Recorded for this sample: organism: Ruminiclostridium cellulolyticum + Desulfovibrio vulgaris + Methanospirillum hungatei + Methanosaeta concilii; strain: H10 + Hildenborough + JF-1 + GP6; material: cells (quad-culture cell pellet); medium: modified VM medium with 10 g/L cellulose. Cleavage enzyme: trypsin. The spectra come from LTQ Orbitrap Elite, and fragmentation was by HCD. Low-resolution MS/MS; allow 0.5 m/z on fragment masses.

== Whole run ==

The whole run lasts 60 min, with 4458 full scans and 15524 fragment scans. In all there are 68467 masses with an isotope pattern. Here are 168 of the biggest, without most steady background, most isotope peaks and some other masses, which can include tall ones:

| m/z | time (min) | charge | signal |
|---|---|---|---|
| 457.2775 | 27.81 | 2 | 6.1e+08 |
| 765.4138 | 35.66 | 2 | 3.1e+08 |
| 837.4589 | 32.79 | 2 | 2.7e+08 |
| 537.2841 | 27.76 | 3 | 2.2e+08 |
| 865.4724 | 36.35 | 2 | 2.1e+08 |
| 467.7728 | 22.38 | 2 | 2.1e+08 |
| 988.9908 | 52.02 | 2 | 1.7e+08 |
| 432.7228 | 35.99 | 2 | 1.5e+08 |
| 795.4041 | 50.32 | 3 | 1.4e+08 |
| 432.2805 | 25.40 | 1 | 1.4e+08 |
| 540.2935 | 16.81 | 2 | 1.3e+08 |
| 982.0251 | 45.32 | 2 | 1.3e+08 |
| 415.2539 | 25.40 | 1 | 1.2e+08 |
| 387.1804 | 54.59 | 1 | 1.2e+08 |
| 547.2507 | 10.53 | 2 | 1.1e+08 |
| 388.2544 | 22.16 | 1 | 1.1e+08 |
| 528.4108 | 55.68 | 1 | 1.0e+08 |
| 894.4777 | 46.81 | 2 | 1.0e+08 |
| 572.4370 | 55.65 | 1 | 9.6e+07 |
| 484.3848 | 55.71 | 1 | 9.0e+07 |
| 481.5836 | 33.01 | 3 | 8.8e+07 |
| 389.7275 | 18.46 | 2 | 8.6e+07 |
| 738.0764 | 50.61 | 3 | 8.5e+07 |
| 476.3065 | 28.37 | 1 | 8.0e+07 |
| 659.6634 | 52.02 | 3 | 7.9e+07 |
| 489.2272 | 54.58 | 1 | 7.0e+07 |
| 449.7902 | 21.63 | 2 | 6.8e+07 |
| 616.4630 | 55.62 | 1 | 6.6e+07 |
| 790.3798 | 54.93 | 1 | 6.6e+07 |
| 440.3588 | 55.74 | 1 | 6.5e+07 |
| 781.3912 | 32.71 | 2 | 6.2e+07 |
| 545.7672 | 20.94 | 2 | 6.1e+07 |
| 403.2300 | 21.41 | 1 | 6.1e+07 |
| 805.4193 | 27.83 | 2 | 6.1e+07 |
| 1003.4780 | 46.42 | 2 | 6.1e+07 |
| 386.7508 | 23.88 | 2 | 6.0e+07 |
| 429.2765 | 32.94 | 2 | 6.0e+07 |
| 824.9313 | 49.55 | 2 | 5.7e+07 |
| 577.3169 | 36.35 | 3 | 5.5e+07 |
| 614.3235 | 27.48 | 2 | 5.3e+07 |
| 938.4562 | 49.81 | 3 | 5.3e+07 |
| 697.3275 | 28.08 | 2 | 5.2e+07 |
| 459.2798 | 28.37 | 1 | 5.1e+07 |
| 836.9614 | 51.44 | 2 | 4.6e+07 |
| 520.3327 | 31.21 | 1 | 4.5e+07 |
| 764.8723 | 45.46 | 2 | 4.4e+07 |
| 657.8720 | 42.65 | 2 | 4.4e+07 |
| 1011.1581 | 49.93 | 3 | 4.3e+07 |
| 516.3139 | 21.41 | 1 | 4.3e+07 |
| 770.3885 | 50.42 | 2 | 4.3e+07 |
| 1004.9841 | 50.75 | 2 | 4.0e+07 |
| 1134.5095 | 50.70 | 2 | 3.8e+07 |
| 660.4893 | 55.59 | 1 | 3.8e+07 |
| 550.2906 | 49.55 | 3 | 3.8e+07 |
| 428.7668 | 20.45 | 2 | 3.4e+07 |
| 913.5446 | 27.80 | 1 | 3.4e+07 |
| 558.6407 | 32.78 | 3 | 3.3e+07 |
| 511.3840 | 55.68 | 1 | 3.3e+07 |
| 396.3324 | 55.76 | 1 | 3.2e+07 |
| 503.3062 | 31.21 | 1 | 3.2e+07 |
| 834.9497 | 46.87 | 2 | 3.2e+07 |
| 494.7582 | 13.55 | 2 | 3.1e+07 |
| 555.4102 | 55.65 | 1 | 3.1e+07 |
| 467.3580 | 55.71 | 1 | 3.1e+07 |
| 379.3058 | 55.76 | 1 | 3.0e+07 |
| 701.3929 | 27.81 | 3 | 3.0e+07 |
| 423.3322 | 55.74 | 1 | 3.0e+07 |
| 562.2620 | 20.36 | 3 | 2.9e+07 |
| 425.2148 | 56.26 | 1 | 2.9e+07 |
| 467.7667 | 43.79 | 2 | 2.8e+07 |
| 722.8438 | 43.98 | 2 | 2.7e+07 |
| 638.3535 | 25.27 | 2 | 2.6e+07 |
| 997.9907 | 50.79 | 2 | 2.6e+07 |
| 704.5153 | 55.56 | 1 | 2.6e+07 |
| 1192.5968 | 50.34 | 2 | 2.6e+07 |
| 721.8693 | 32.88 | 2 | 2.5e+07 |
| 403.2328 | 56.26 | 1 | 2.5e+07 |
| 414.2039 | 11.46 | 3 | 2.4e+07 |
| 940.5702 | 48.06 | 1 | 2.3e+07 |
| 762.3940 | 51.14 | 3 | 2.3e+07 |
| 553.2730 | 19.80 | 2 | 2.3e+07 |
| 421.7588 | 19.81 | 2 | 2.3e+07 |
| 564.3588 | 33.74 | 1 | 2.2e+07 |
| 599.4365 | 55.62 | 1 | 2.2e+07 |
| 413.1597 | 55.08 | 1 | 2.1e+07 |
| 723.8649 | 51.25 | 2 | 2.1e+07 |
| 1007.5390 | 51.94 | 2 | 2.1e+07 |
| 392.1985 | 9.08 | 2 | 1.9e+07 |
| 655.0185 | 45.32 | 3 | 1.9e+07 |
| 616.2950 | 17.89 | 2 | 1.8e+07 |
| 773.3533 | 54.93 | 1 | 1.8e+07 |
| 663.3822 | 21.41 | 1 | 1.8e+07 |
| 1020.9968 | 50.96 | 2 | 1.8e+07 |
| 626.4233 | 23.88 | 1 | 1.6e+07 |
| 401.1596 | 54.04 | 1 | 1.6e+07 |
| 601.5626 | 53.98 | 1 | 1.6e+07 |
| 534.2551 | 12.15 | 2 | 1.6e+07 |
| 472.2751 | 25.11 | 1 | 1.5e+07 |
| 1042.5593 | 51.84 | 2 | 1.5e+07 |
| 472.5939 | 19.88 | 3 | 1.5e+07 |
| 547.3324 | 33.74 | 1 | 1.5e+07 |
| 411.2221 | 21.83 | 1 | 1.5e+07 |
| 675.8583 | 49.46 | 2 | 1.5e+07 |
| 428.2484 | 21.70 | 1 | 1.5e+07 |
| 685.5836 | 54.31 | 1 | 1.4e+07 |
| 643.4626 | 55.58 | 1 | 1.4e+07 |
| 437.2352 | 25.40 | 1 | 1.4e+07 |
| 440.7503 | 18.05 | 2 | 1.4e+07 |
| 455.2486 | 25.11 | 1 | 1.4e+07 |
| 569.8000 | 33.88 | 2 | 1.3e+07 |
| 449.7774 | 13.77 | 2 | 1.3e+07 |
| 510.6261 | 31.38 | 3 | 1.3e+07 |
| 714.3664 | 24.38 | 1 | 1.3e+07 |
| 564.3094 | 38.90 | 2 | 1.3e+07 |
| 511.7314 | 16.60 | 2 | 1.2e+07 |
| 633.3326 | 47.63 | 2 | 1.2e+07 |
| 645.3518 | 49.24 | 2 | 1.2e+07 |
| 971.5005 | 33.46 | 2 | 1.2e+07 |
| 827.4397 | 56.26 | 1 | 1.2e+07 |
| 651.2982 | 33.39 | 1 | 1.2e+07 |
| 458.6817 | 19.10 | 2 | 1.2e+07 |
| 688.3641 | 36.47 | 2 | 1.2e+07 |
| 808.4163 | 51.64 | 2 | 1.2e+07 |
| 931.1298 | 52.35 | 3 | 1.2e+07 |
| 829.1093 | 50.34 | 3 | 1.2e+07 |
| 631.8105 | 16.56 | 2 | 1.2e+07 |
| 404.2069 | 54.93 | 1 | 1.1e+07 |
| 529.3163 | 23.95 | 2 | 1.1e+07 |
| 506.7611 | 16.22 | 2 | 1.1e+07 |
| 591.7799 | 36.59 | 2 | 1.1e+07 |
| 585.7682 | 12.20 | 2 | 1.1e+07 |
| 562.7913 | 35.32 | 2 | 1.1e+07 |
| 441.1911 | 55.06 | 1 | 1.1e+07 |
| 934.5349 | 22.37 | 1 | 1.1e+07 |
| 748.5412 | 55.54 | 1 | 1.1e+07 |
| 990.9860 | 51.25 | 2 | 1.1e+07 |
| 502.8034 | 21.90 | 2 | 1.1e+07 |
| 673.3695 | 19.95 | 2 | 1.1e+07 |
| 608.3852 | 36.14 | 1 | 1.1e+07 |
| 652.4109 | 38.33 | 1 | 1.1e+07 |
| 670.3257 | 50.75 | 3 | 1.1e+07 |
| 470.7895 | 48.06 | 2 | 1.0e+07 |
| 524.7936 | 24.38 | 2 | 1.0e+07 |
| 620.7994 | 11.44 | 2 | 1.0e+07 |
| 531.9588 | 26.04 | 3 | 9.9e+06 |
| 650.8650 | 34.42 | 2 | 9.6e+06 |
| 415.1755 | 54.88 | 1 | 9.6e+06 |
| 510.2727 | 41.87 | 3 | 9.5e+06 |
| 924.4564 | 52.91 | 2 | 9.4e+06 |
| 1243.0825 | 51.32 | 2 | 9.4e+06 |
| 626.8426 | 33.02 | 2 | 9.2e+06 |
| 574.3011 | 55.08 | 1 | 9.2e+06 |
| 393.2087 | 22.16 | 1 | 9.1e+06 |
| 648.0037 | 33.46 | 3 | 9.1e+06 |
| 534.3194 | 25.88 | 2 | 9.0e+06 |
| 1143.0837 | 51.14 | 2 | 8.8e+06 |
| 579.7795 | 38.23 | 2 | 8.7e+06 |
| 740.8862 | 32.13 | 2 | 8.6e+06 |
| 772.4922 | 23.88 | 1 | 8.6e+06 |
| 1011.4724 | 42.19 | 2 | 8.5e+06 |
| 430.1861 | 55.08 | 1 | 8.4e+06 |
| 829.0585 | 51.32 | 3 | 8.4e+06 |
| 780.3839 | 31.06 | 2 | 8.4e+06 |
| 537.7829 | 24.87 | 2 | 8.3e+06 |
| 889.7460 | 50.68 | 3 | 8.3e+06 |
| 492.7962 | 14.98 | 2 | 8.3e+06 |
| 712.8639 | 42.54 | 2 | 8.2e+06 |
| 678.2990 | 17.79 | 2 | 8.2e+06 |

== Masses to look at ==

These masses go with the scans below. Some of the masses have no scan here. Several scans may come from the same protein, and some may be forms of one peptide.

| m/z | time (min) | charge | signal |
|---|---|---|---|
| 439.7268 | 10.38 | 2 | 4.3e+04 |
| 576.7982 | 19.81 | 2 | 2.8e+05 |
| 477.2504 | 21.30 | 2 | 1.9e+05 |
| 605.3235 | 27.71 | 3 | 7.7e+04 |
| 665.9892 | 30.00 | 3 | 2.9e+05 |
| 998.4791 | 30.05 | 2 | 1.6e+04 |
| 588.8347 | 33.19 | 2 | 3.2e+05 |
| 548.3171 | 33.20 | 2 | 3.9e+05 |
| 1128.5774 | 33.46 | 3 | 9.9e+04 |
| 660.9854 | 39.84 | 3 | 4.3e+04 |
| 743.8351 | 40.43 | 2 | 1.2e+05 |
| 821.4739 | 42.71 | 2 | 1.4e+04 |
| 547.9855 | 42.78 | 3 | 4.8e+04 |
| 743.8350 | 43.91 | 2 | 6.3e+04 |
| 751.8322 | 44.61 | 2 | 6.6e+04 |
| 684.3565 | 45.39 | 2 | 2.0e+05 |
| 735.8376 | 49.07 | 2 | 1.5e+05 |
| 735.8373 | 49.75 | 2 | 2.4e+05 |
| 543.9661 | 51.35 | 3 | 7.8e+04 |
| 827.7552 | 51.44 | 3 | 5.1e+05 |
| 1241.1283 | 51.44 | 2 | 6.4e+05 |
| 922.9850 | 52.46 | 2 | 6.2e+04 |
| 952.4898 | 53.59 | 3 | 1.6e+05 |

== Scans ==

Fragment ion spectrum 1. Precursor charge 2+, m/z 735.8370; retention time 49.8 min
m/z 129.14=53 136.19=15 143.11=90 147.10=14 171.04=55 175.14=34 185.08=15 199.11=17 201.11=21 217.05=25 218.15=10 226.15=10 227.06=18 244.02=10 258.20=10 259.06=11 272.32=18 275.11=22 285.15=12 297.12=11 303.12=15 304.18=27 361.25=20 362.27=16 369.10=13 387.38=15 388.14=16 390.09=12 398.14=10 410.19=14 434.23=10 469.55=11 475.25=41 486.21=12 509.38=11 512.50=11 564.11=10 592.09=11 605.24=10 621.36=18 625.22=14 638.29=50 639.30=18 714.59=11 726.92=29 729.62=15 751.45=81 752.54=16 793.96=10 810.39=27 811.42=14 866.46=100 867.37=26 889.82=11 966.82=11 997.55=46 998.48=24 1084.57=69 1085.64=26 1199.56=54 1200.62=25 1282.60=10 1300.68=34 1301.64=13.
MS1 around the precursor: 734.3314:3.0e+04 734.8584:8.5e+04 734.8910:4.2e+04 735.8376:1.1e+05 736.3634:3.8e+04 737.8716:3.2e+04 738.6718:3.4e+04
What it could be: {"GLTDSMDLYNWR": "99%"}
Source protein: Phage tail region protein (Ccel_1502, B8I228)
Ions assigned: 136.19 (immonium Y), 143.11 (a2), 171.04 (b2), 175.14 (y1), 272.32 (b3), 361.25 (y2), 387.38 (b4), 475.25 (y3), 605.24 (b6), 621.36 (y4-NH3), 638.29 (y4), 639.30 (y4 isotope), 726.92 (precursor-H2O^2+), 751.45 (y5), 752.54 (y5 isotope), 866.46 (y6), 867.37 (y6 isotope), 997.55 (y7), 998.48 (y7 isotope), 1084.57 (y8), 1085.64 (y8 isotope), 1199.56 (y9), 1200.62 (y9 isotope), 1282.60 (y10-H2O), 1300.68 (y10), 1301.64 (y10 isotope)

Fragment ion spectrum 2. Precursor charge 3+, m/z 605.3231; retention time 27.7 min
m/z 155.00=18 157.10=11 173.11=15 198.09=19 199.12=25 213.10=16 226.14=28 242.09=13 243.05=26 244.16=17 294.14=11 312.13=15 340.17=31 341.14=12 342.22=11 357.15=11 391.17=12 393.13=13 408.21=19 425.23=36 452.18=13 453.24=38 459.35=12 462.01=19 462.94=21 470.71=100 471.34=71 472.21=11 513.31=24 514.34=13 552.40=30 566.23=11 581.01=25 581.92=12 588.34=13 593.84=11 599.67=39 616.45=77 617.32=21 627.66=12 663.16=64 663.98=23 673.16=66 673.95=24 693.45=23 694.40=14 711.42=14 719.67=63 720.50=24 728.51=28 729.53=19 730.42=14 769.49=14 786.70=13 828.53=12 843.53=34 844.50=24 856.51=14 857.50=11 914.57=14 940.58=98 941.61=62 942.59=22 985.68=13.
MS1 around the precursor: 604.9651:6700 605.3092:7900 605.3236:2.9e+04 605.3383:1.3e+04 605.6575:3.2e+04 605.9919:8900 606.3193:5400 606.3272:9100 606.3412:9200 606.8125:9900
What it could be: {"QNNIIAGYPDNTLRPK": "99%"}
Source protein: S-layer domain protein (Ccel_2783, B8I7L0)
Ions assigned: 226.14 (b2-NH3 or y2-H2O), 243.05 (b2), 340.17 (b3-NH3), 357.15 (b3), 452.18 (b4-H2O), 453.24 (b4-NH3), 470.71 (y8^2+), 513.31 (y4), 552.40 (y9^2+), 581.01 (y10^2+), 599.67 (precursor-H2O^3+), 616.45 (y11^2+), 673.16 (y12^2+), 693.45 (b7-H2O), 711.42 (b7), 728.51 (y6), 786.70 (y14^2+), 843.53 (y7), 940.58 (y8), 941.61 (y8 isotope)

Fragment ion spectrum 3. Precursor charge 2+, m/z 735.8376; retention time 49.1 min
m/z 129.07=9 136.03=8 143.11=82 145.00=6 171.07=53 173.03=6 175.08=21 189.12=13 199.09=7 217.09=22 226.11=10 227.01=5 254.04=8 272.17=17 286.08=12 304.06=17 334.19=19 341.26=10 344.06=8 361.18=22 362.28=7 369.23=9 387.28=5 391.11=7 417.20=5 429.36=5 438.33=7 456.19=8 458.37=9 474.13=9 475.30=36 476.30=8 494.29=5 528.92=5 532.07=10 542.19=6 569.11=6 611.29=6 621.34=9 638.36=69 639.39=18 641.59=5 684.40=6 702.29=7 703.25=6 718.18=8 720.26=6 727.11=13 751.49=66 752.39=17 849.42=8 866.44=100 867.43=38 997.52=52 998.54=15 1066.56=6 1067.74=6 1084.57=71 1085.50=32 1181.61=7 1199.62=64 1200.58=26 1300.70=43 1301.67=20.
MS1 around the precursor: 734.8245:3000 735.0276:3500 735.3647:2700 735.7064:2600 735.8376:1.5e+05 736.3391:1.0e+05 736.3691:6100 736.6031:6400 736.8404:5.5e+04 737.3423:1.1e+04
The same precursor as scan 1. Shared peaks include scan 1's y3, y4, y5, y6, y7, y8, y9 and y10.
What it could be: {"GLTDSMDLYNWR": "99%"}
Source protein: Phage tail region protein (Ccel_1502, B8I228)
Ions assigned: 136.03 (immonium Y), 143.11 (a2), 171.07 (b2), 175.08 (y1), 272.17 (b3), 361.18 (y2), 362.28 (y2 isotope), 369.23 (b4-H2O), 387.28 (b4), 456.19 (b5-H2O), 474.13 (b5), 475.30 (y3), 476.30 (y3 isotope), 621.34 (y4-NH3), 638.36 (y4), 639.39 (y4 isotope), 702.29 (b7-H2O), 720.26 (b7), 727.11 (precursor-H2O^2+), 751.49 (y5), 752.39 (y5 isotope), 849.42 (y6-NH3), 866.44 (y6), 867.43 (y6 isotope), 997.52 (y7), 998.54 (y7 isotope), 1066.56 (y8-H2O), 1084.57 (y8), 1085.50 (y8 isotope), 1181.61 (y9-H2O), 1199.62 (y9), 1200.58 (y9 isotope), 1300.70 (y10), 1301.67 (y10 isotope)

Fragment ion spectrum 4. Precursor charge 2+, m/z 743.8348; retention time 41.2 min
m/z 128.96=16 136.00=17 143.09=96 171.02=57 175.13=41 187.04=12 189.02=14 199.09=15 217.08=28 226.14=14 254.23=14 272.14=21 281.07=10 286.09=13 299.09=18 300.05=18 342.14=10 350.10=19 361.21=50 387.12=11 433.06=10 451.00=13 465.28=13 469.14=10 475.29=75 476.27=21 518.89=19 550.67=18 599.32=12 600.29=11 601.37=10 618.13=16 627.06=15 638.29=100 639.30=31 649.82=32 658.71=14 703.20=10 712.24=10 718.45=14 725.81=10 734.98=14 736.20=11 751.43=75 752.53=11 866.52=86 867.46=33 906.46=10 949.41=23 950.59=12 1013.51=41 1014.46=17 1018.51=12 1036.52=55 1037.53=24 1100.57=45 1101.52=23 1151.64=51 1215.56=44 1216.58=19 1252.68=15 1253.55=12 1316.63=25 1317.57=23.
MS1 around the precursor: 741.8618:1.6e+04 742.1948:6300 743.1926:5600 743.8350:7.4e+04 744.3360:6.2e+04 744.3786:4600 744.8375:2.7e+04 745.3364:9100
Relative to scan 3, the neutral mass is about 15.99 Da heavier. Shared peaks include scan 3's b3, b4, y1, y2, y3, y4, y5 and y6. Shifted by that mass: that scan's y7 to 1013.51, y8 to 1100.57, y9 to 1215.56, y10 to 1316.63.
What it could be: {"GLTDSM(ox)DLYNWR": "99%"}
Source protein: Phage tail region protein (Ccel_1502, B8I228)
Ions assigned: 136.00 (immonium Y), 143.09 (a2), 171.02 (b2), 175.13 (y1), 254.23 (b3-H2O), 272.14 (b3), 361.21 (y2), 387.12 (b4), 475.29 (y3), 476.27 (y3 isotope), 638.29 (y4), 639.30 (y4 isotope), 734.98 (precursor-H2O^2+), 751.43 (y5), 752.53 (y5 isotope), 866.52 (y6), 867.46 (y6 isotope), 1013.51 (y7), 1014.46 (y7 isotope), 1100.57 (y8), 1101.52 (y8 isotope), 1215.56 (y9), 1216.58 (y9 isotope), 1316.63 (y10), 1317.57 (y10 isotope)

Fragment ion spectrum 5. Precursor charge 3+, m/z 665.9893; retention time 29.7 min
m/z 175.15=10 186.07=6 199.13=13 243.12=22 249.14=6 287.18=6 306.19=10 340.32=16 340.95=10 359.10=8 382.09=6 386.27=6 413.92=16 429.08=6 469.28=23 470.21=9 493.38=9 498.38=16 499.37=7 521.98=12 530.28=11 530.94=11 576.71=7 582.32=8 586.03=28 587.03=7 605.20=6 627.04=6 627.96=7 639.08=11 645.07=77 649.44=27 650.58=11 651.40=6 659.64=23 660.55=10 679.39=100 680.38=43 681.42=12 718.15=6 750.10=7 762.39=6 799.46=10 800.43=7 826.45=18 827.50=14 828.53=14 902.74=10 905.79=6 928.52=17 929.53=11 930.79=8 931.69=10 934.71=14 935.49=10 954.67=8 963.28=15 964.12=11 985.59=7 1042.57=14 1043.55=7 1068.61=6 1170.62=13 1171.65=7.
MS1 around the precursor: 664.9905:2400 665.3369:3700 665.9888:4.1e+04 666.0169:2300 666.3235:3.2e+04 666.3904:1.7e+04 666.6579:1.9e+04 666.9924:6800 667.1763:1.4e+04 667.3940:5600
What it could be: {"AGGGVRPGFEGGQM(ox)PLYMR": "99%"}
Source protein: Large ribosomal subunit protein uL15 (rplO, B8I7Z8)
Ions assigned: 175.15 (y1), 186.07 (b3), 243.12 (b4), 306.19 (y2), 340.32 (y5^2+), 413.92 (y6^2+), 469.28 (y3), 470.21 (y3 isotope), 493.38 (b11^2+), 498.38 (b6), 499.37 (b6 isotope), 521.98 (b12^2+), 582.32 (y4), 586.03 (b13^2+), 659.64 (b14^2+), 679.39 (y5), 680.38 (y5 isotope), 750.10 (y13^2+), 799.46 (b9), 826.45 (y6), 928.52 (b10), 929.53 (b10 isotope), 934.71 (y17^2+), 963.28 (y18^2+), 985.59 (b11), 1042.57 (b12), 1043.55 (b12 isotope), 1068.61 (y9), 1170.62 (b13), 1171.65 (b13 isotope)

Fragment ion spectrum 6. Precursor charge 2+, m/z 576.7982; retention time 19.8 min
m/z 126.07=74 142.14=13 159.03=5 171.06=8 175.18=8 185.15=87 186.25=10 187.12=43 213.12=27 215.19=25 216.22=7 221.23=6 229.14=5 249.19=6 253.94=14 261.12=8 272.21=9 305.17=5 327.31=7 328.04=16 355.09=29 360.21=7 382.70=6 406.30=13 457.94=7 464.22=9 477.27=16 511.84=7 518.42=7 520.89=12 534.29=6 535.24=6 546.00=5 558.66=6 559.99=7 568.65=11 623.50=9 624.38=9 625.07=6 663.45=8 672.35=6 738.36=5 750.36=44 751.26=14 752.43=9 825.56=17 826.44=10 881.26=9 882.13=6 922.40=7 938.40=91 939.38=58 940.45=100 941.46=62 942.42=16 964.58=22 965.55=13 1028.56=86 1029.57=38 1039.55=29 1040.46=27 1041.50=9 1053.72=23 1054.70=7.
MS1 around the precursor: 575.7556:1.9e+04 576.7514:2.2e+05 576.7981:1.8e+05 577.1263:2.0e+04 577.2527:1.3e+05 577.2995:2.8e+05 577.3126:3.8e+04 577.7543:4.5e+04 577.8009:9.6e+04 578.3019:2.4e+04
What it could be: {"VLDSNFATASK": "99%"}
Source protein: Citramalate synthase (Ccel_3433, B8I1T6)
Ions assigned: 185.15 (a2), 213.12 (b2), 305.17 (y3), 328.04 (b3), 406.30 (y4), 477.27 (y5), 738.36 (y7), 825.56 (y8), 826.44 (y8 isotope), 922.40 (y9-H2O), 940.45 (y9), 941.46 (y9 isotope), 1053.72 (y10), 1054.70 (y10 isotope)

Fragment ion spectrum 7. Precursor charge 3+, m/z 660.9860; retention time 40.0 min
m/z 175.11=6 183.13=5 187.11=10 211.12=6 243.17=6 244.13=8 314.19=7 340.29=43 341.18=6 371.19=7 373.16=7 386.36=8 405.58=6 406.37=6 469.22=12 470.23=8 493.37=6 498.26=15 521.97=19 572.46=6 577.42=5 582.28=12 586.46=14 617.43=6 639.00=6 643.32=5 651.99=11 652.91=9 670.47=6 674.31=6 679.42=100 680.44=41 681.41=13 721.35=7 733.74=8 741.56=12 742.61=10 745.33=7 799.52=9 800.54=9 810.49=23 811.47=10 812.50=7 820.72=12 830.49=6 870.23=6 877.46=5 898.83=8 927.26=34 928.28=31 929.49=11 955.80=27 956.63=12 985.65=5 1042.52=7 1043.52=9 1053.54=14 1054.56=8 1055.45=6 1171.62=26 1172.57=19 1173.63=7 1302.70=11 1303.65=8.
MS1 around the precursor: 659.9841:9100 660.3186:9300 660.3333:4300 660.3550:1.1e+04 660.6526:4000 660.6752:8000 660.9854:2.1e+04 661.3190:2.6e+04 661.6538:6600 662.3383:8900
Against scan 5, this peptide measures about 15.01 Da lighter. The peaks in common include that scan's b12, b12^2+, b13^2+, y1, y3, y4, y5 and y5^2+. Shifted by that mass, divided by the ion's charge: that scan's b14^2+ to 651.99, y9 to 1053.54, y17^2+ to 927.26, y18^2+ to 955.80.
What it could be: {"AGGGVRPGFEGGQ(deam)MPLYMR": "98%"}
Source protein: Large ribosomal subunit protein uL15 (rplO, B8I7Z8)
Ions assigned: 175.11 (y1), 243.17 (b4), 314.19 (a5), 340.29 (y5^2+), 469.22 (y3), 493.37 (b11^2+), 498.26 (b6), 521.97 (b12^2+), 582.28 (y4), 586.46 (b13^2+), 651.99 (b14^2+), 679.42 (y5), 680.44 (y5 isotope), 799.52 (b9), 810.49 (y6), 811.47 (y6 isotope), 820.72 (y14^2+), 870.23 (y15^2+), 898.83 (y16^2+), 927.26 (y17^2+), 955.80 (y18^2+), 985.65 (b11), 1042.52 (b12), 1053.54 (y9), 1054.56 (y9 isotope), 1171.62 (b13), 1172.57 (b13 isotope), 1302.70 (b14), 1303.65 (b14 isotope)

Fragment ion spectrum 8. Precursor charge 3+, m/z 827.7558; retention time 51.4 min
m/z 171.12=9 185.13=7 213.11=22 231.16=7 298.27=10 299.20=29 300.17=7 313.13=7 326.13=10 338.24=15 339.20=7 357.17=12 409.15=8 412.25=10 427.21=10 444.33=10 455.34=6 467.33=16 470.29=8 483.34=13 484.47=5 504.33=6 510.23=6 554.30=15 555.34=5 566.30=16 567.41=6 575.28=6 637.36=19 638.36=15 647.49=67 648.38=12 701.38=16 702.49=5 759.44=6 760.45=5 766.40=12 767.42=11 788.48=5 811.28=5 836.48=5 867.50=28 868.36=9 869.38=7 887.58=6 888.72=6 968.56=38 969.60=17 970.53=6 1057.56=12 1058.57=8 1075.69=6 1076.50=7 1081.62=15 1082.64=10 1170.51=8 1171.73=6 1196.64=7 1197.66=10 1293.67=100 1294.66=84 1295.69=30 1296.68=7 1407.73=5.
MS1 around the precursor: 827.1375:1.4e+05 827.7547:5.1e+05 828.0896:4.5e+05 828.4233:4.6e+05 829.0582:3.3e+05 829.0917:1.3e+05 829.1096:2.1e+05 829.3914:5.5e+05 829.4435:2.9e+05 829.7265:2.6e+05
What it could be: {"GIQIAAFSDATIPDITTEAVEYR": "99%"}
Source protein: Phage tail region protein (Ccel_1502, B8I228)
Ions assigned: 171.12 (b2), 299.20 (b3), 338.24 (y2), 412.25 (b4), 455.34 (a5), 467.33 (y3), 483.34 (b5), 484.47 (b5 isotope), 554.30 (b6), 555.34 (b6 isotope), 566.30 (y4), 567.41 (y4 isotope), 637.36 (y5), 647.49 (y11^2+), 766.40 (y6), 788.48 (b8), 867.50 (y7), 868.36 (y7 isotope), 968.56 (y8), 969.60 (y8 isotope), 1057.56 (b11-H2O), 1058.57 (b11-H2O isotope), 1075.69 (b11), 1081.62 (y9), 1082.64 (y9 isotope), 1196.64 (y10), 1293.67 (y11), 1294.66 (y11 isotope)

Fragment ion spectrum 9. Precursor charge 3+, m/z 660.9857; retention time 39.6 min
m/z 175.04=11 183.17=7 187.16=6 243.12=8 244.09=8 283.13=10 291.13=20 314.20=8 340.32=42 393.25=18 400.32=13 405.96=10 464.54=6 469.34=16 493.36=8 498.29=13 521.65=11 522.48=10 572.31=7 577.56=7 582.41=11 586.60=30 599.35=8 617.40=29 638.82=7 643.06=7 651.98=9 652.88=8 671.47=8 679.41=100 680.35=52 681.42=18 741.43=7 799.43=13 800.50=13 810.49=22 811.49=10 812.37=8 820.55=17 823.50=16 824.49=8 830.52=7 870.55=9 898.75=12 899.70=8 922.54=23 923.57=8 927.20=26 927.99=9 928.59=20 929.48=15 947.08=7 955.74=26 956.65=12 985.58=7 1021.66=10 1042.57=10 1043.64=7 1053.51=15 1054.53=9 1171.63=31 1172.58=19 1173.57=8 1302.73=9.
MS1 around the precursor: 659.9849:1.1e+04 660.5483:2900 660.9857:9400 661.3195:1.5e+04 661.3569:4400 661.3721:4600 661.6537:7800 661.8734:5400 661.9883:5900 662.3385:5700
The same precursor as scan 7 and at about the same time. The peaks in common include scan 7's y5, y5^2+, y6, y9, y14^2+, y16^2+, y17^2+ and y18^2+.
What it could be: {"AGGGVRPGFEGGQ(deam)MPLYMR": "98%"}
Source protein: Large ribosomal subunit protein uL15 (rplO, B8I7Z8)
Ions assigned: 175.04 (y1), 243.12 (b4), 314.20 (a5), 340.32 (y5^2+), 400.32 (b9^2+), 405.96 (y6^2+), 469.34 (y3), 493.36 (b11^2+), 498.29 (b6), 582.41 (y4), 586.60 (b13^2+), 599.35 (y16^3+), 643.06 (b14-H2O^2+), 651.98 (b14^2+), 679.41 (y5), 680.35 (y5 isotope), 799.43 (b9), 810.49 (y6), 811.49 (y6 isotope), 820.55 (y14^2+), 898.75 (y16^2+), 922.54 (y7-NH3), 923.57 (y7-NH3 isotope), 927.20 (y17^2+), 928.59 (b10), 929.48 (b10 isotope), 955.74 (y18^2+), 985.58 (b11), 1042.57 (b12), 1043.64 (b12 isotope), 1053.51 (y9), 1054.53 (y9 isotope), 1171.63 (b13), 1172.58 (b13 isotope), 1302.73 (b14)

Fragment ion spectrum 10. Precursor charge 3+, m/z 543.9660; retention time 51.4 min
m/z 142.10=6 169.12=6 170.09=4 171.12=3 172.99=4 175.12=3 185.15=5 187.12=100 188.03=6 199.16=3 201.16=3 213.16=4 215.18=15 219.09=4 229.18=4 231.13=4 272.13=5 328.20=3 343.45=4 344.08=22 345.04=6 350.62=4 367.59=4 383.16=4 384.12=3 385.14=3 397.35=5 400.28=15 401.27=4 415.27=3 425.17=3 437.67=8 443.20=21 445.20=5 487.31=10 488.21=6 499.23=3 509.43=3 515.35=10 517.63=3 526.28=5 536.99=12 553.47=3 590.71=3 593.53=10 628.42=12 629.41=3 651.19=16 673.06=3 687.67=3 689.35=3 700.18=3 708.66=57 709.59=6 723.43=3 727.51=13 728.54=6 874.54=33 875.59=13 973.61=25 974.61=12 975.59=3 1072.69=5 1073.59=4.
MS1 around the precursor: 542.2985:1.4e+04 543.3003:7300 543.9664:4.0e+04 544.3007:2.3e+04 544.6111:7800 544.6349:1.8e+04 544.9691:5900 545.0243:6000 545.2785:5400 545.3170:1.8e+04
What it could be: {"DVDDLVVFVLDKPR": "99%"}
Source protein: Fructose-1,6-bisphosphatase (glpX, Q72BU5, Nitratidesulfovibrio vulgaris)
Ions assigned: 175.12 (y1), 187.12 (a2), 215.18 (b2), 272.13 (y2), 400.28 (y3), 401.27 (y3 isotope), 437.67 (y7^2+), 443.20 (b8-H2O^2+), 445.20 (b4), 487.31 (y8^2+), 515.35 (y4), 536.99 (y9^2+), 593.53 (y10^2+), 628.42 (y5), 629.41 (y5 isotope), 651.19 (y11^2+), 708.66 (y12^2+), 727.51 (y6), 874.54 (y7), 875.59 (y7 isotope), 973.61 (y8), 974.61 (y8 isotope), 1072.69 (y9), 1073.59 (y9 isotope)

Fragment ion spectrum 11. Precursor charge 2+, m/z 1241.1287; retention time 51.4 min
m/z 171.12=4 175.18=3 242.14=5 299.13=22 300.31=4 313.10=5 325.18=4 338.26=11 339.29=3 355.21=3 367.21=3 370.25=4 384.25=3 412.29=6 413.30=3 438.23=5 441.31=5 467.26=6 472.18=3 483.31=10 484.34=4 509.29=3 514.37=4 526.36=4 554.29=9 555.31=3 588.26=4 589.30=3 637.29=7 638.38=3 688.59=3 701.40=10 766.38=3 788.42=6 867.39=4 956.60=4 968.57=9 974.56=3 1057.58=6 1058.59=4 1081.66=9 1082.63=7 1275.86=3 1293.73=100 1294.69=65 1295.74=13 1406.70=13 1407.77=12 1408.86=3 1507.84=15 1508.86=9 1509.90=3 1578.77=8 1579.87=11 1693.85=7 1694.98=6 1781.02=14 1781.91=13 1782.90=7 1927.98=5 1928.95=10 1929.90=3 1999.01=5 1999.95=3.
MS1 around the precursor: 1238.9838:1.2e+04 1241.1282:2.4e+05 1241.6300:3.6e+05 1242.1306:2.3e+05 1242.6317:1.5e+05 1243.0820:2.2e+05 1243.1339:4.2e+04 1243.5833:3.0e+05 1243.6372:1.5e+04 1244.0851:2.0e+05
The same neutral mass as scan 8, at another charge and at about the same time. Recurring here: scan 8's y2, y3, y5, y6, y7, y8, y9 and y11.
What it could be: {"GIQIAAFSDATIPDITTEAVEYR": "99%"}
Source protein: Phage tail region protein (Ccel_1502, B8I228)
Ions assigned: 171.12 (b2), 175.18 (y1), 299.13 (b3), 338.26 (y2), 384.25 (a4), 412.29 (b4), 467.26 (y3), 483.31 (b5), 484.34 (b5 isotope), 526.36 (a6), 554.29 (b6), 555.31 (b6 isotope), 637.29 (y5), 638.38 (y5 isotope), 701.40 (b7), 766.38 (y6), 788.42 (b8), 867.39 (y7), 956.60 (b10-H2O), 968.57 (y8), 974.56 (b10), 1057.58 (b11-H2O), 1081.66 (y9), 1082.63 (y9 isotope), 1293.73 (y11), 1294.69 (y11 isotope), 1406.70 (y12), 1407.77 (y12 isotope), 1507.84 (y13), 1508.86 (y13 isotope), 1578.77 (y14), 1693.85 (y15), 1694.98 (y15 isotope), 1781.02 (y16), 1781.91 (y16 isotope), 1927.98 (y17), 1999.01 (y18), 1999.95 (y18 isotope)

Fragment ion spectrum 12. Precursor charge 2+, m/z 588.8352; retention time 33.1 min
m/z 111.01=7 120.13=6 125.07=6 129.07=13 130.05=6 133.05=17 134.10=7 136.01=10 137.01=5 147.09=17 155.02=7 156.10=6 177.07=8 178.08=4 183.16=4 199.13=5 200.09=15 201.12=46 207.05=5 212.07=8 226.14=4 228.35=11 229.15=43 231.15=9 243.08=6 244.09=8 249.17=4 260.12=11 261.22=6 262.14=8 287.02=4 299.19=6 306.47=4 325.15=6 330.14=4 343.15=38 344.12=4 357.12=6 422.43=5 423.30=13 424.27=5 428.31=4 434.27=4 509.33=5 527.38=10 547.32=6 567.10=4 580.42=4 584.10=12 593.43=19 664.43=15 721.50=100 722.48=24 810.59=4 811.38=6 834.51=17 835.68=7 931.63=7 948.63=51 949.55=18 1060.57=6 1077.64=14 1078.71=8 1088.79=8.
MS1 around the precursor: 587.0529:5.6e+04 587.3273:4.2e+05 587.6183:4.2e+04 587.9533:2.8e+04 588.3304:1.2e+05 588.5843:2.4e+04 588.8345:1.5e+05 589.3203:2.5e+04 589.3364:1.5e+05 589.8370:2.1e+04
What it could be: {"VENLGAGIYLK": "99%"}
Source protein: Glycosyltransferase, MGT family (Ccel_0972, B8I974)
Ions assigned: 129.07 (y1-H2O), 136.01 (immonium Y), 147.09 (y1), 201.12 (a2), 229.15 (b2), 260.12 (y2), 325.15 (b3-H2O), 343.15 (b3), 423.30 (y3), 428.31 (a4), 593.43 (y5), 664.43 (y6), 721.50 (y7), 722.48 (y7 isotope), 834.51 (y8), 835.68 (y8 isotope), 931.63 (y9-NH3), 948.63 (y9), 949.55 (y9 isotope), 1060.57 (y10-NH3), 1077.64 (y10), 1078.71 (y10 isotope)

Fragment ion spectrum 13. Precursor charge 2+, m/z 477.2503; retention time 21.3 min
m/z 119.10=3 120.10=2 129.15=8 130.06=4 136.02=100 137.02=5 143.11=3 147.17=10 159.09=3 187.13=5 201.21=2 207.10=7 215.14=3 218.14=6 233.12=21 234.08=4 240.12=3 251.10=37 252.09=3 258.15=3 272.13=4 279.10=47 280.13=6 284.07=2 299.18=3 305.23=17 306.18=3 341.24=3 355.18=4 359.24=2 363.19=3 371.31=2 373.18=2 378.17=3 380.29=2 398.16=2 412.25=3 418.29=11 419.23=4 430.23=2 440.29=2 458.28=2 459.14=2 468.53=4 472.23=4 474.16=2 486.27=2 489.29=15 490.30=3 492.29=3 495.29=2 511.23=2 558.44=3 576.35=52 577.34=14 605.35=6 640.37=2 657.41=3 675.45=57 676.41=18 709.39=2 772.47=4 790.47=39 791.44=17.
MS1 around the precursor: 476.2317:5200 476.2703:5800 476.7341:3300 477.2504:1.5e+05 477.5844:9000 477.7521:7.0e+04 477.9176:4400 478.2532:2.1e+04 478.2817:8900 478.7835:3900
What it could be: {"YDVSALSAK": "99%"}
Source protein: Phage tail region protein (Ccel_1502, B8I228)
Ions assigned: 129.15 (y1-H2O), 147.17 (y1), 218.14 (y2), 251.10 (a2), 279.10 (b2), 305.23 (y3), 378.17 (b3), 418.29 (y4), 489.29 (y5), 490.30 (y5 isotope), 558.44 (y6-H2O), 576.35 (y6), 577.34 (y6 isotope), 657.41 (y7-H2O), 675.45 (y7), 676.41 (y7 isotope), 772.47 (y8-H2O), 790.47 (y8), 791.44 (y8 isotope)

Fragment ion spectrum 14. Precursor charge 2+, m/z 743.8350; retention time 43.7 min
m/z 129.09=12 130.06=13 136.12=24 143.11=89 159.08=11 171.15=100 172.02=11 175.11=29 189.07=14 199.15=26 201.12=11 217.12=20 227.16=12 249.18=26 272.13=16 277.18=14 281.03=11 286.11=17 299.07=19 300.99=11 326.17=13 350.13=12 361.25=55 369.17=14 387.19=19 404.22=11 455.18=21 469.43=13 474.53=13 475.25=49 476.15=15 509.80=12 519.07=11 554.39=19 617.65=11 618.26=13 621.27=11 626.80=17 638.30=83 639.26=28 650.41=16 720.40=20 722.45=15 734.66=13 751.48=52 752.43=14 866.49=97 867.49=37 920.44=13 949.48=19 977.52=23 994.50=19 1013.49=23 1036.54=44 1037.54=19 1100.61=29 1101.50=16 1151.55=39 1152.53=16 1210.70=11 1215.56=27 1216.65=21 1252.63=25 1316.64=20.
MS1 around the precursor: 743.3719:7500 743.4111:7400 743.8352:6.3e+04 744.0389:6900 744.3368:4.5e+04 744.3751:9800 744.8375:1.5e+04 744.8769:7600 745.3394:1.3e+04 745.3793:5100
The same precursor as scan 4, but 3 min later. The peaks in common include that scan's y3, y4, y5, y6, y7, y8, y9 and y10.
What it could be: {"GLTDSM(ox)DLYNWR": "99%"}
Source protein: Phage tail region protein (Ccel_1502, B8I228)
Ions assigned: 136.12 (immonium Y), 143.11 (a2), 159.08 (immonium W), 171.15 (b2), 175.11 (y1), 272.13 (b3), 361.25 (y2), 369.17 (b4-H2O), 387.19 (b4), 475.25 (y3), 476.15 (y3 isotope), 621.27 (b6), 638.30 (y4), 639.26 (y4 isotope), 751.48 (y5), 752.43 (y5 isotope), 866.49 (y6), 867.49 (y6 isotope), 994.50 (b9-H2O), 1013.49 (y7), 1100.61 (y8), 1101.50 (y8 isotope), 1215.56 (y9), 1216.65 (y9 isotope), 1316.64 (y10)

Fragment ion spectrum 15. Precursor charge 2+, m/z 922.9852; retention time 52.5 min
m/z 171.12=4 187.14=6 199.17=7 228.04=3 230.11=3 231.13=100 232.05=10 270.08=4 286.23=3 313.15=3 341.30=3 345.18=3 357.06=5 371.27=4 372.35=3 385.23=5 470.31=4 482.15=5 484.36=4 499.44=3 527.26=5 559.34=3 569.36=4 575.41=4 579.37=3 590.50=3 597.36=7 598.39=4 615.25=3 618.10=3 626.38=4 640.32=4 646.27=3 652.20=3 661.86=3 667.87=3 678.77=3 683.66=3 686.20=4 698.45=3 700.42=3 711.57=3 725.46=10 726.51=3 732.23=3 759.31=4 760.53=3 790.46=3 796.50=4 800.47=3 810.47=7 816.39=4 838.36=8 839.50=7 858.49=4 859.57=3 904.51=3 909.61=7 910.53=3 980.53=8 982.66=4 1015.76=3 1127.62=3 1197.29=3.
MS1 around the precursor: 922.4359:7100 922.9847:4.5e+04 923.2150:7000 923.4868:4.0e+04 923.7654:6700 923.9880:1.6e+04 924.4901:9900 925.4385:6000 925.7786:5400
What it could be: {"VVIDGIQIAAFSDATIPD": "99%"}
Source protein: Phage tail region protein (Ccel_1502, B8I228)
Ions assigned: 171.12 (a2), 199.17 (b2), 231.13 (y2), 484.36 (b5), 569.36 (a6), 579.37 (b6-H2O), 597.36 (b6), 700.42 (y7-H2O), 725.46 (b7), 726.51 (b7 isotope), 810.47 (a8), 909.61 (b9), 910.53 (b9 isotope), 980.53 (b10), 1127.62 (b11)

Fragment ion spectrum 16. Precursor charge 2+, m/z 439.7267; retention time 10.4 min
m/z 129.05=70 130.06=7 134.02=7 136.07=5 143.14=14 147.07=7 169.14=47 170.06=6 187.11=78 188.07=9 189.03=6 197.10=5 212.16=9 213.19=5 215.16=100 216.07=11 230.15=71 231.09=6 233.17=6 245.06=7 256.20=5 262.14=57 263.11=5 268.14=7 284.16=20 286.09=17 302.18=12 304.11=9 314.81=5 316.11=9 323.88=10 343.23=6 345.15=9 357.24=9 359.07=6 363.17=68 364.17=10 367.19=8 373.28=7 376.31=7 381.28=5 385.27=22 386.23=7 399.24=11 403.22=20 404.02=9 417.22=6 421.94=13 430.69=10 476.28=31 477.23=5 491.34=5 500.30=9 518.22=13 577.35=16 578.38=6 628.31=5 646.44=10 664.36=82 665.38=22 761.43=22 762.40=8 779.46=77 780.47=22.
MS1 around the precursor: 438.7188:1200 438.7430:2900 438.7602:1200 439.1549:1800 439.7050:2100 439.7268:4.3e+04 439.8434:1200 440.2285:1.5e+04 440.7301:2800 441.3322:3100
What it could be: {"VDSTITKD": "99%"}
Source protein: Citramalate synthase (Ccel_3433, B8I1T6)
Ions assigned: 134.02 (y1), 187.11 (a2), 197.10 (b2-H2O), 215.16 (b2), 245.06 (y2-NH3), 262.14 (y2), 284.16 (b3-H2O), 302.18 (b3), 363.17 (y3), 364.17 (y3 isotope), 385.27 (b4-H2O), 386.23 (b4-H2O isotope), 403.22 (b4), 430.69 (precursor-H2O^2+), 476.28 (y4), 477.23 (y4 isotope), 577.35 (y5), 578.38 (y5 isotope), 664.36 (y6), 665.38 (y6 isotope), 761.43 (y7-H2O), 779.46 (y7), 780.47 (y7 isotope)

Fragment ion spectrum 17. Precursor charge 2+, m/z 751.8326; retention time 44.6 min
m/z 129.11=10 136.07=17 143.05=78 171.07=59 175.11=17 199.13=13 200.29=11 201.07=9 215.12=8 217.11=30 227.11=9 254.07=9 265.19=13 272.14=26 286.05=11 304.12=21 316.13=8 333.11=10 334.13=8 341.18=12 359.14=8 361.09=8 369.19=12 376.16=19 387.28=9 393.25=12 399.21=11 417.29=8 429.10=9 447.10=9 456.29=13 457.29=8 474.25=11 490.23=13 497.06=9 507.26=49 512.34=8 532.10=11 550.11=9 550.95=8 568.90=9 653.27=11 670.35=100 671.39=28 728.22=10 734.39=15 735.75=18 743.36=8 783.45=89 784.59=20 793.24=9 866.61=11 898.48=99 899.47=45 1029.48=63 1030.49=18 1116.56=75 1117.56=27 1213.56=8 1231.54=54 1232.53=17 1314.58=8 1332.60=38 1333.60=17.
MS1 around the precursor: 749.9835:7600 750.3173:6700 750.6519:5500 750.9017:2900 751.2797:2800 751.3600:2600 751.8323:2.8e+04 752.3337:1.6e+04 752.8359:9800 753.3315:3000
Relative to scan 3, the neutral mass is about 31.99 Da heavier. Shared peaks include that scan's b2, b3, b4, b5 and y1. Moved by the same mass: that scan's y2 to 393.25, y3 to 507.26, y4 to 670.35, y5 to 783.45, y6 to 898.48.
What it could be: {"GLTDSMDLYNW(diox)R": "90%"}
Source protein: Phage tail region protein (Ccel_1502, B8I228)
Ions assigned: 136.07 (immonium Y), 143.05 (a2), 171.07 (b2), 175.11 (y1), 272.14 (b3), 359.14 (a4), 369.19 (b4-H2O), 376.16 (y2-NH3), 387.28 (b4), 393.25 (y2), 456.29 (b5-H2O), 474.25 (b5), 490.23 (y3-NH3), 507.26 (y3), 653.27 (y4-NH3), 670.35 (y4), 671.39 (y4 isotope), 783.45 (y5), 784.59 (y5 isotope), 898.48 (y6), 899.47 (y6 isotope), 1029.48 (y7), 1030.49 (y7 isotope), 1116.56 (y8), 1117.56 (y8 isotope), 1213.56 (y9-H2O), 1231.54 (y9), 1232.53 (y9 isotope), 1314.58 (y10-H2O), 1332.60 (y10), 1333.60 (y10 isotope)

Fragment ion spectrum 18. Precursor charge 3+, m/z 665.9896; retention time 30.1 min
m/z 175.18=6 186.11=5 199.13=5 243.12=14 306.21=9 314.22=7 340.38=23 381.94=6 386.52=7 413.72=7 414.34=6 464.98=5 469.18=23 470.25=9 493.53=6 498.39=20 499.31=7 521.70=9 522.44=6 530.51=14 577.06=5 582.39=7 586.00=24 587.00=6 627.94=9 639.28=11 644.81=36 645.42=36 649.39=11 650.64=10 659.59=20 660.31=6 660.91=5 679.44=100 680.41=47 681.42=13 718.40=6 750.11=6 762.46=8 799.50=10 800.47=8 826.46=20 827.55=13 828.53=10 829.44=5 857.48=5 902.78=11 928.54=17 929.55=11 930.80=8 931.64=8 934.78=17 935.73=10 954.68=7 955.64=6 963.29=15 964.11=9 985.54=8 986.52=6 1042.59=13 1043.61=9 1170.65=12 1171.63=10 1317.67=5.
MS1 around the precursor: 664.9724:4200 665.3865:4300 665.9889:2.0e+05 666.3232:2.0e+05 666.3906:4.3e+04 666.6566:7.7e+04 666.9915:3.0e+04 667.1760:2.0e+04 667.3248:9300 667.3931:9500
Same precursor as scan 5 and at about the same time. The peaks in common include scan 5's y4, y5, y5^2+, y6, y6^2+, y13^2+, y17^2+ and y18^2+.
What it could be: {"AGGGVRPGFEGGQM(ox)PLYMR": "99%"}
Source protein: Large ribosomal subunit protein uL15 (rplO, B8I7Z8)
Ions assigned: 175.18 (y1), 186.11 (b3), 243.12 (b4), 306.21 (y2), 314.22 (a5), 340.38 (y5^2+), 413.72 (y6^2+), 464.98 (b10^2+), 469.18 (y3), 470.25 (y3 isotope), 493.53 (b11^2+), 498.39 (b6), 499.31 (b6 isotope), 521.70 (b12^2+), 582.39 (y4), 586.00 (b13^2+), 659.59 (b14^2+), 679.44 (y5), 680.41 (y5 isotope), 750.11 (y13^2+), 799.50 (b9), 826.46 (y6), 827.55 (y6 isotope), 928.54 (b10), 929.55 (b10 isotope), 934.78 (y17^2+), 963.29 (y18^2+), 985.54 (b11), 986.52 (b11 isotope), 1042.59 (b12), 1043.61 (b12 isotope), 1170.65 (b13), 1171.63 (b13 isotope), 1317.67 (b14)

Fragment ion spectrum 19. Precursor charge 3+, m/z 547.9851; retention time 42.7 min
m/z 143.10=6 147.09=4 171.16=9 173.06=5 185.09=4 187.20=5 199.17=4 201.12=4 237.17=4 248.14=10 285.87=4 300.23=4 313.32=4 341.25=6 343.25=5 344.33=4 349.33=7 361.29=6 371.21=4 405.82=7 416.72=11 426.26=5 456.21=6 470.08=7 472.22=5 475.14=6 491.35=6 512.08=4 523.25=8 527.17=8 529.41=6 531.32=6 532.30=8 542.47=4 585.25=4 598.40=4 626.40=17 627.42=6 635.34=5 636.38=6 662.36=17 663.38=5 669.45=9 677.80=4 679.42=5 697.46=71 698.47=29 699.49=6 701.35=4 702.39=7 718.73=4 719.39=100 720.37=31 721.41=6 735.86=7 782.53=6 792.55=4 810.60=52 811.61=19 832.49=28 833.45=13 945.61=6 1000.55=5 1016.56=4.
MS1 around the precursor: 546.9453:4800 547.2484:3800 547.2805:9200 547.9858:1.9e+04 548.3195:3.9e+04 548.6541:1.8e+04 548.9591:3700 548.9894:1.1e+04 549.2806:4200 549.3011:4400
What it could be: {"KIIDGVAILGN(deam)GELTK": "90%"}
Source protein: Large ribosomal subunit protein uL15 (rplO, B8I7Z8)
Ions assigned: 147.09 (y1), 248.14 (y2), 343.25 (y3-H2O), 361.29 (y3), 405.82 (b8^2+), 416.72 (y8^2+), 529.41 (y5-H2O), 626.40 (b6), 627.42 (b6 isotope), 662.36 (y6), 663.38 (y6 isotope), 669.45 (a7), 679.42 (b7-H2O), 697.46 (b7), 698.47 (b7 isotope), 702.39 (y7-NH3), 719.39 (y7), 720.37 (y7 isotope), 792.55 (b8-H2O), 810.60 (b8), 811.61 (b8 isotope), 832.49 (y8), 833.45 (y8 isotope), 945.61 (y9), 1016.56 (y10)

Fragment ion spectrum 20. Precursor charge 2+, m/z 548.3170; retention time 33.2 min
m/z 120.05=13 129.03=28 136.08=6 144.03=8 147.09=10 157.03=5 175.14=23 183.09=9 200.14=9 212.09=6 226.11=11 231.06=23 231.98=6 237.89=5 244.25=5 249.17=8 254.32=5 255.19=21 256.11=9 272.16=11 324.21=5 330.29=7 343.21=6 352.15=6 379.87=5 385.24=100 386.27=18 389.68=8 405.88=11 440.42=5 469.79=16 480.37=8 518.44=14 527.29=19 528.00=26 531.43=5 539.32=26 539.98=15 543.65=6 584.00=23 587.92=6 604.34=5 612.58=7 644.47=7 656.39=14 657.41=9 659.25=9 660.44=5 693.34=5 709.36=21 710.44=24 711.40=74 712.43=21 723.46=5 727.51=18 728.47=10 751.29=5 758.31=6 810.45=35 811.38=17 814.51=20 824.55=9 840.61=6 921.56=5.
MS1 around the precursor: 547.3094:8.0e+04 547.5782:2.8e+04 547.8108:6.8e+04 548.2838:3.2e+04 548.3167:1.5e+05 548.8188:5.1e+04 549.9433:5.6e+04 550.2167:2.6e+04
What it could be: {"RVEVITHNK": "40%"}
Source protein: Uncharacterized protein (Ccel_3148, B8I0B3), if the peptide is right
Ions assigned: 129.03 (a1 or y1-H2O), 147.09 (y1), 244.25 (y2-NH3), 385.24 (b3), 386.27 (b3 isotope), 539.32 (precursor-H2O^2+), 693.34 (y6-H2O), 711.40 (y6), 712.43 (y6 isotope), 840.61 (y7)

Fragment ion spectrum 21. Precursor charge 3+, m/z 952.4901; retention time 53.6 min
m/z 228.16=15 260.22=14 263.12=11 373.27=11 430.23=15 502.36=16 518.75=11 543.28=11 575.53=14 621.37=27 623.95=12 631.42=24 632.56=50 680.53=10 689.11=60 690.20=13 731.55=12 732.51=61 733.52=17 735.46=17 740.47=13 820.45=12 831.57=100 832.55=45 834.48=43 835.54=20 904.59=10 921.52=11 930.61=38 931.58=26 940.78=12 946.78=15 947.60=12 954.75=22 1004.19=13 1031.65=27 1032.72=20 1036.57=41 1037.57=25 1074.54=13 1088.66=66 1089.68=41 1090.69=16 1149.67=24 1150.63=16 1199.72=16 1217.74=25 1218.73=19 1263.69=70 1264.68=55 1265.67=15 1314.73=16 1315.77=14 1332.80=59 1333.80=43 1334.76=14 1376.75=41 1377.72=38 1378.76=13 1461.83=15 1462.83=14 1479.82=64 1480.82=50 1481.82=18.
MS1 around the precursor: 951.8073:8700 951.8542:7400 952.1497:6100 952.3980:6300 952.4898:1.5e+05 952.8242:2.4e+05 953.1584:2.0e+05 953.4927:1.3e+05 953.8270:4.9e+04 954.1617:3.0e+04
What it could be: {"KYTEVNVSDLNIFDEGTVVTEELLK": "99%"}
Source protein: Large ribosomal subunit protein uL15 (rplO, B8I7Z8)
Ions assigned: 260.22 (y2), 373.27 (y3), 502.36 (y4), 518.75 (b9^2+), 575.53 (b10^2+), 621.37 (b5), 631.42 (y5), 632.56 (b11^2+), 689.11 (b12^2+), 731.55 (y13-H2O^2+), 732.51 (y6), 733.52 (y6 isotope), 735.46 (b6), 740.47 (y13^2+), 831.57 (y7), 832.55 (y7 isotope), 834.48 (b7), 835.54 (b7 isotope), 921.52 (b8), 930.61 (y8), 931.58 (y8 isotope), 946.78 (precursor-H2O^3+), 954.75 (b17-H2O^2+), 1004.19 (b18-H2O^2+), 1031.65 (y9), 1032.72 (y9 isotope), 1036.57 (b9), 1037.57 (b9 isotope), 1088.66 (y10), 1089.68 (y10 isotope), 1149.67 (b10), 1150.63 (b10 isotope), 1199.72 (y11-H2O), 1217.74 (y11), 1218.73 (y11 isotope), 1263.69 (b11), 1264.68 (b11 isotope), 1314.73 (y12-H2O), 1315.77 (y12-H2O isotope), 1332.80 (y12), 1333.80 (y12 isotope), 1376.75 (b12), 1377.72 (b12 isotope), 1461.83 (y13-H2O), 1462.83 (y13-H2O isotope), 1479.82 (y13), 1480.82 (y13 isotope)

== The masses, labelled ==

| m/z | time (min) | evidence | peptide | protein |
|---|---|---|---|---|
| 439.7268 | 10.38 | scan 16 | VDSTITKD | Citramalate synthase (B8I1T6) |
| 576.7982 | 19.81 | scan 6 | VLDSNFATASK | Citramalate synthase (B8I1T6) |
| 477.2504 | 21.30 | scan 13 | YDVSALSAK | Phage tail region protein (B8I228) |
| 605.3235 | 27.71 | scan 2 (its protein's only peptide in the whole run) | QNNIIAGYPDNTLRPK | S-layer domain protein (B8I7L0) (rests on one peptide) |
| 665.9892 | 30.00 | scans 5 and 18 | AGGGVRPGFEGGQM(ox)PLYMR | rplO |
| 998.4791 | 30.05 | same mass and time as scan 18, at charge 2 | AGGGVRPGFEGGQM(ox)PLYMR | rplO |
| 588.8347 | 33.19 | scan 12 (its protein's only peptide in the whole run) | VENLGAGIYLK | Glycosyltransferase, MGT family (B8I974) (rests on one peptide) |
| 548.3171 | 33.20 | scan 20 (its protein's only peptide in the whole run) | RVEVITHNK (only a guess) | Uncharacterized protein (B8I0B3), if the peptide is right (rests on one peptide) |
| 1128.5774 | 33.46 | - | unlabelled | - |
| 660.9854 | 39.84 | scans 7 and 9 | AGGGVRPGFEGGQ(deam)MPLYMR | rplO |
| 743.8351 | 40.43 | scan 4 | GLTDSM(ox)DLYNWR | Phage tail region protein (B8I228) |
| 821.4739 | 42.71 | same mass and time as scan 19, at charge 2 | KIIDGVAILGN(deam)GELTK | rplO |
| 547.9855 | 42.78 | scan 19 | KIIDGVAILGN(deam)GELTK | rplO |
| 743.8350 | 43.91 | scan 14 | GLTDSM(ox)DLYNWR | Phage tail region protein (B8I228) |
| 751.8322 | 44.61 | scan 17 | GLTDSMDLYNW(diox)R | Phage tail region protein (B8I228) |
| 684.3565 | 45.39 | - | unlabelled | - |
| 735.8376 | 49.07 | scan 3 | GLTDSMDLYNWR | Phage tail region protein (B8I228) |
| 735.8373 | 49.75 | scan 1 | GLTDSMDLYNWR | Phage tail region protein (B8I228) |
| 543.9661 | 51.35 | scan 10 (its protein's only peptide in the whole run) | DVDDLVVFVLDKPR | glpX (rests on one peptide) |
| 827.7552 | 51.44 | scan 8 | GIQIAAFSDATIPDITTEAVEYR | Phage tail region protein (B8I228) |
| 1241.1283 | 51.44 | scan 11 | GIQIAAFSDATIPDITTEAVEYR | Phage tail region protein (B8I228) |
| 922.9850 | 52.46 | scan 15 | VVIDGIQIAAFSDATIPD | Phage tail region protein (B8I228) |
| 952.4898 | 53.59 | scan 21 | KYTEVNVSDLNIFDEGTVVTEELLK | rplO |

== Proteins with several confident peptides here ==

- Scans 1, 3, 4, 8, 11, 13, 14, 15 and 17: 4 peptides of Phage tail region protein (Ccel_1502, B8I228). These scans cover residues 17-43, 68-79 and 119-127 of its 147 residues.
- Scans 5, 7, 9, 18, 19 and 21: 3 peptides of Large ribosomal subunit protein uL15 (rplO, B8I7Z8). These scans cover residues 42-60, 74-98 and 105-120 of its 147 residues.
- Scans 6 and 16: 2 peptides of Citramalate synthase (Ccel_3433, B8I1T6). These scans cover residues 347-354 and 469-479 of its 520 residues.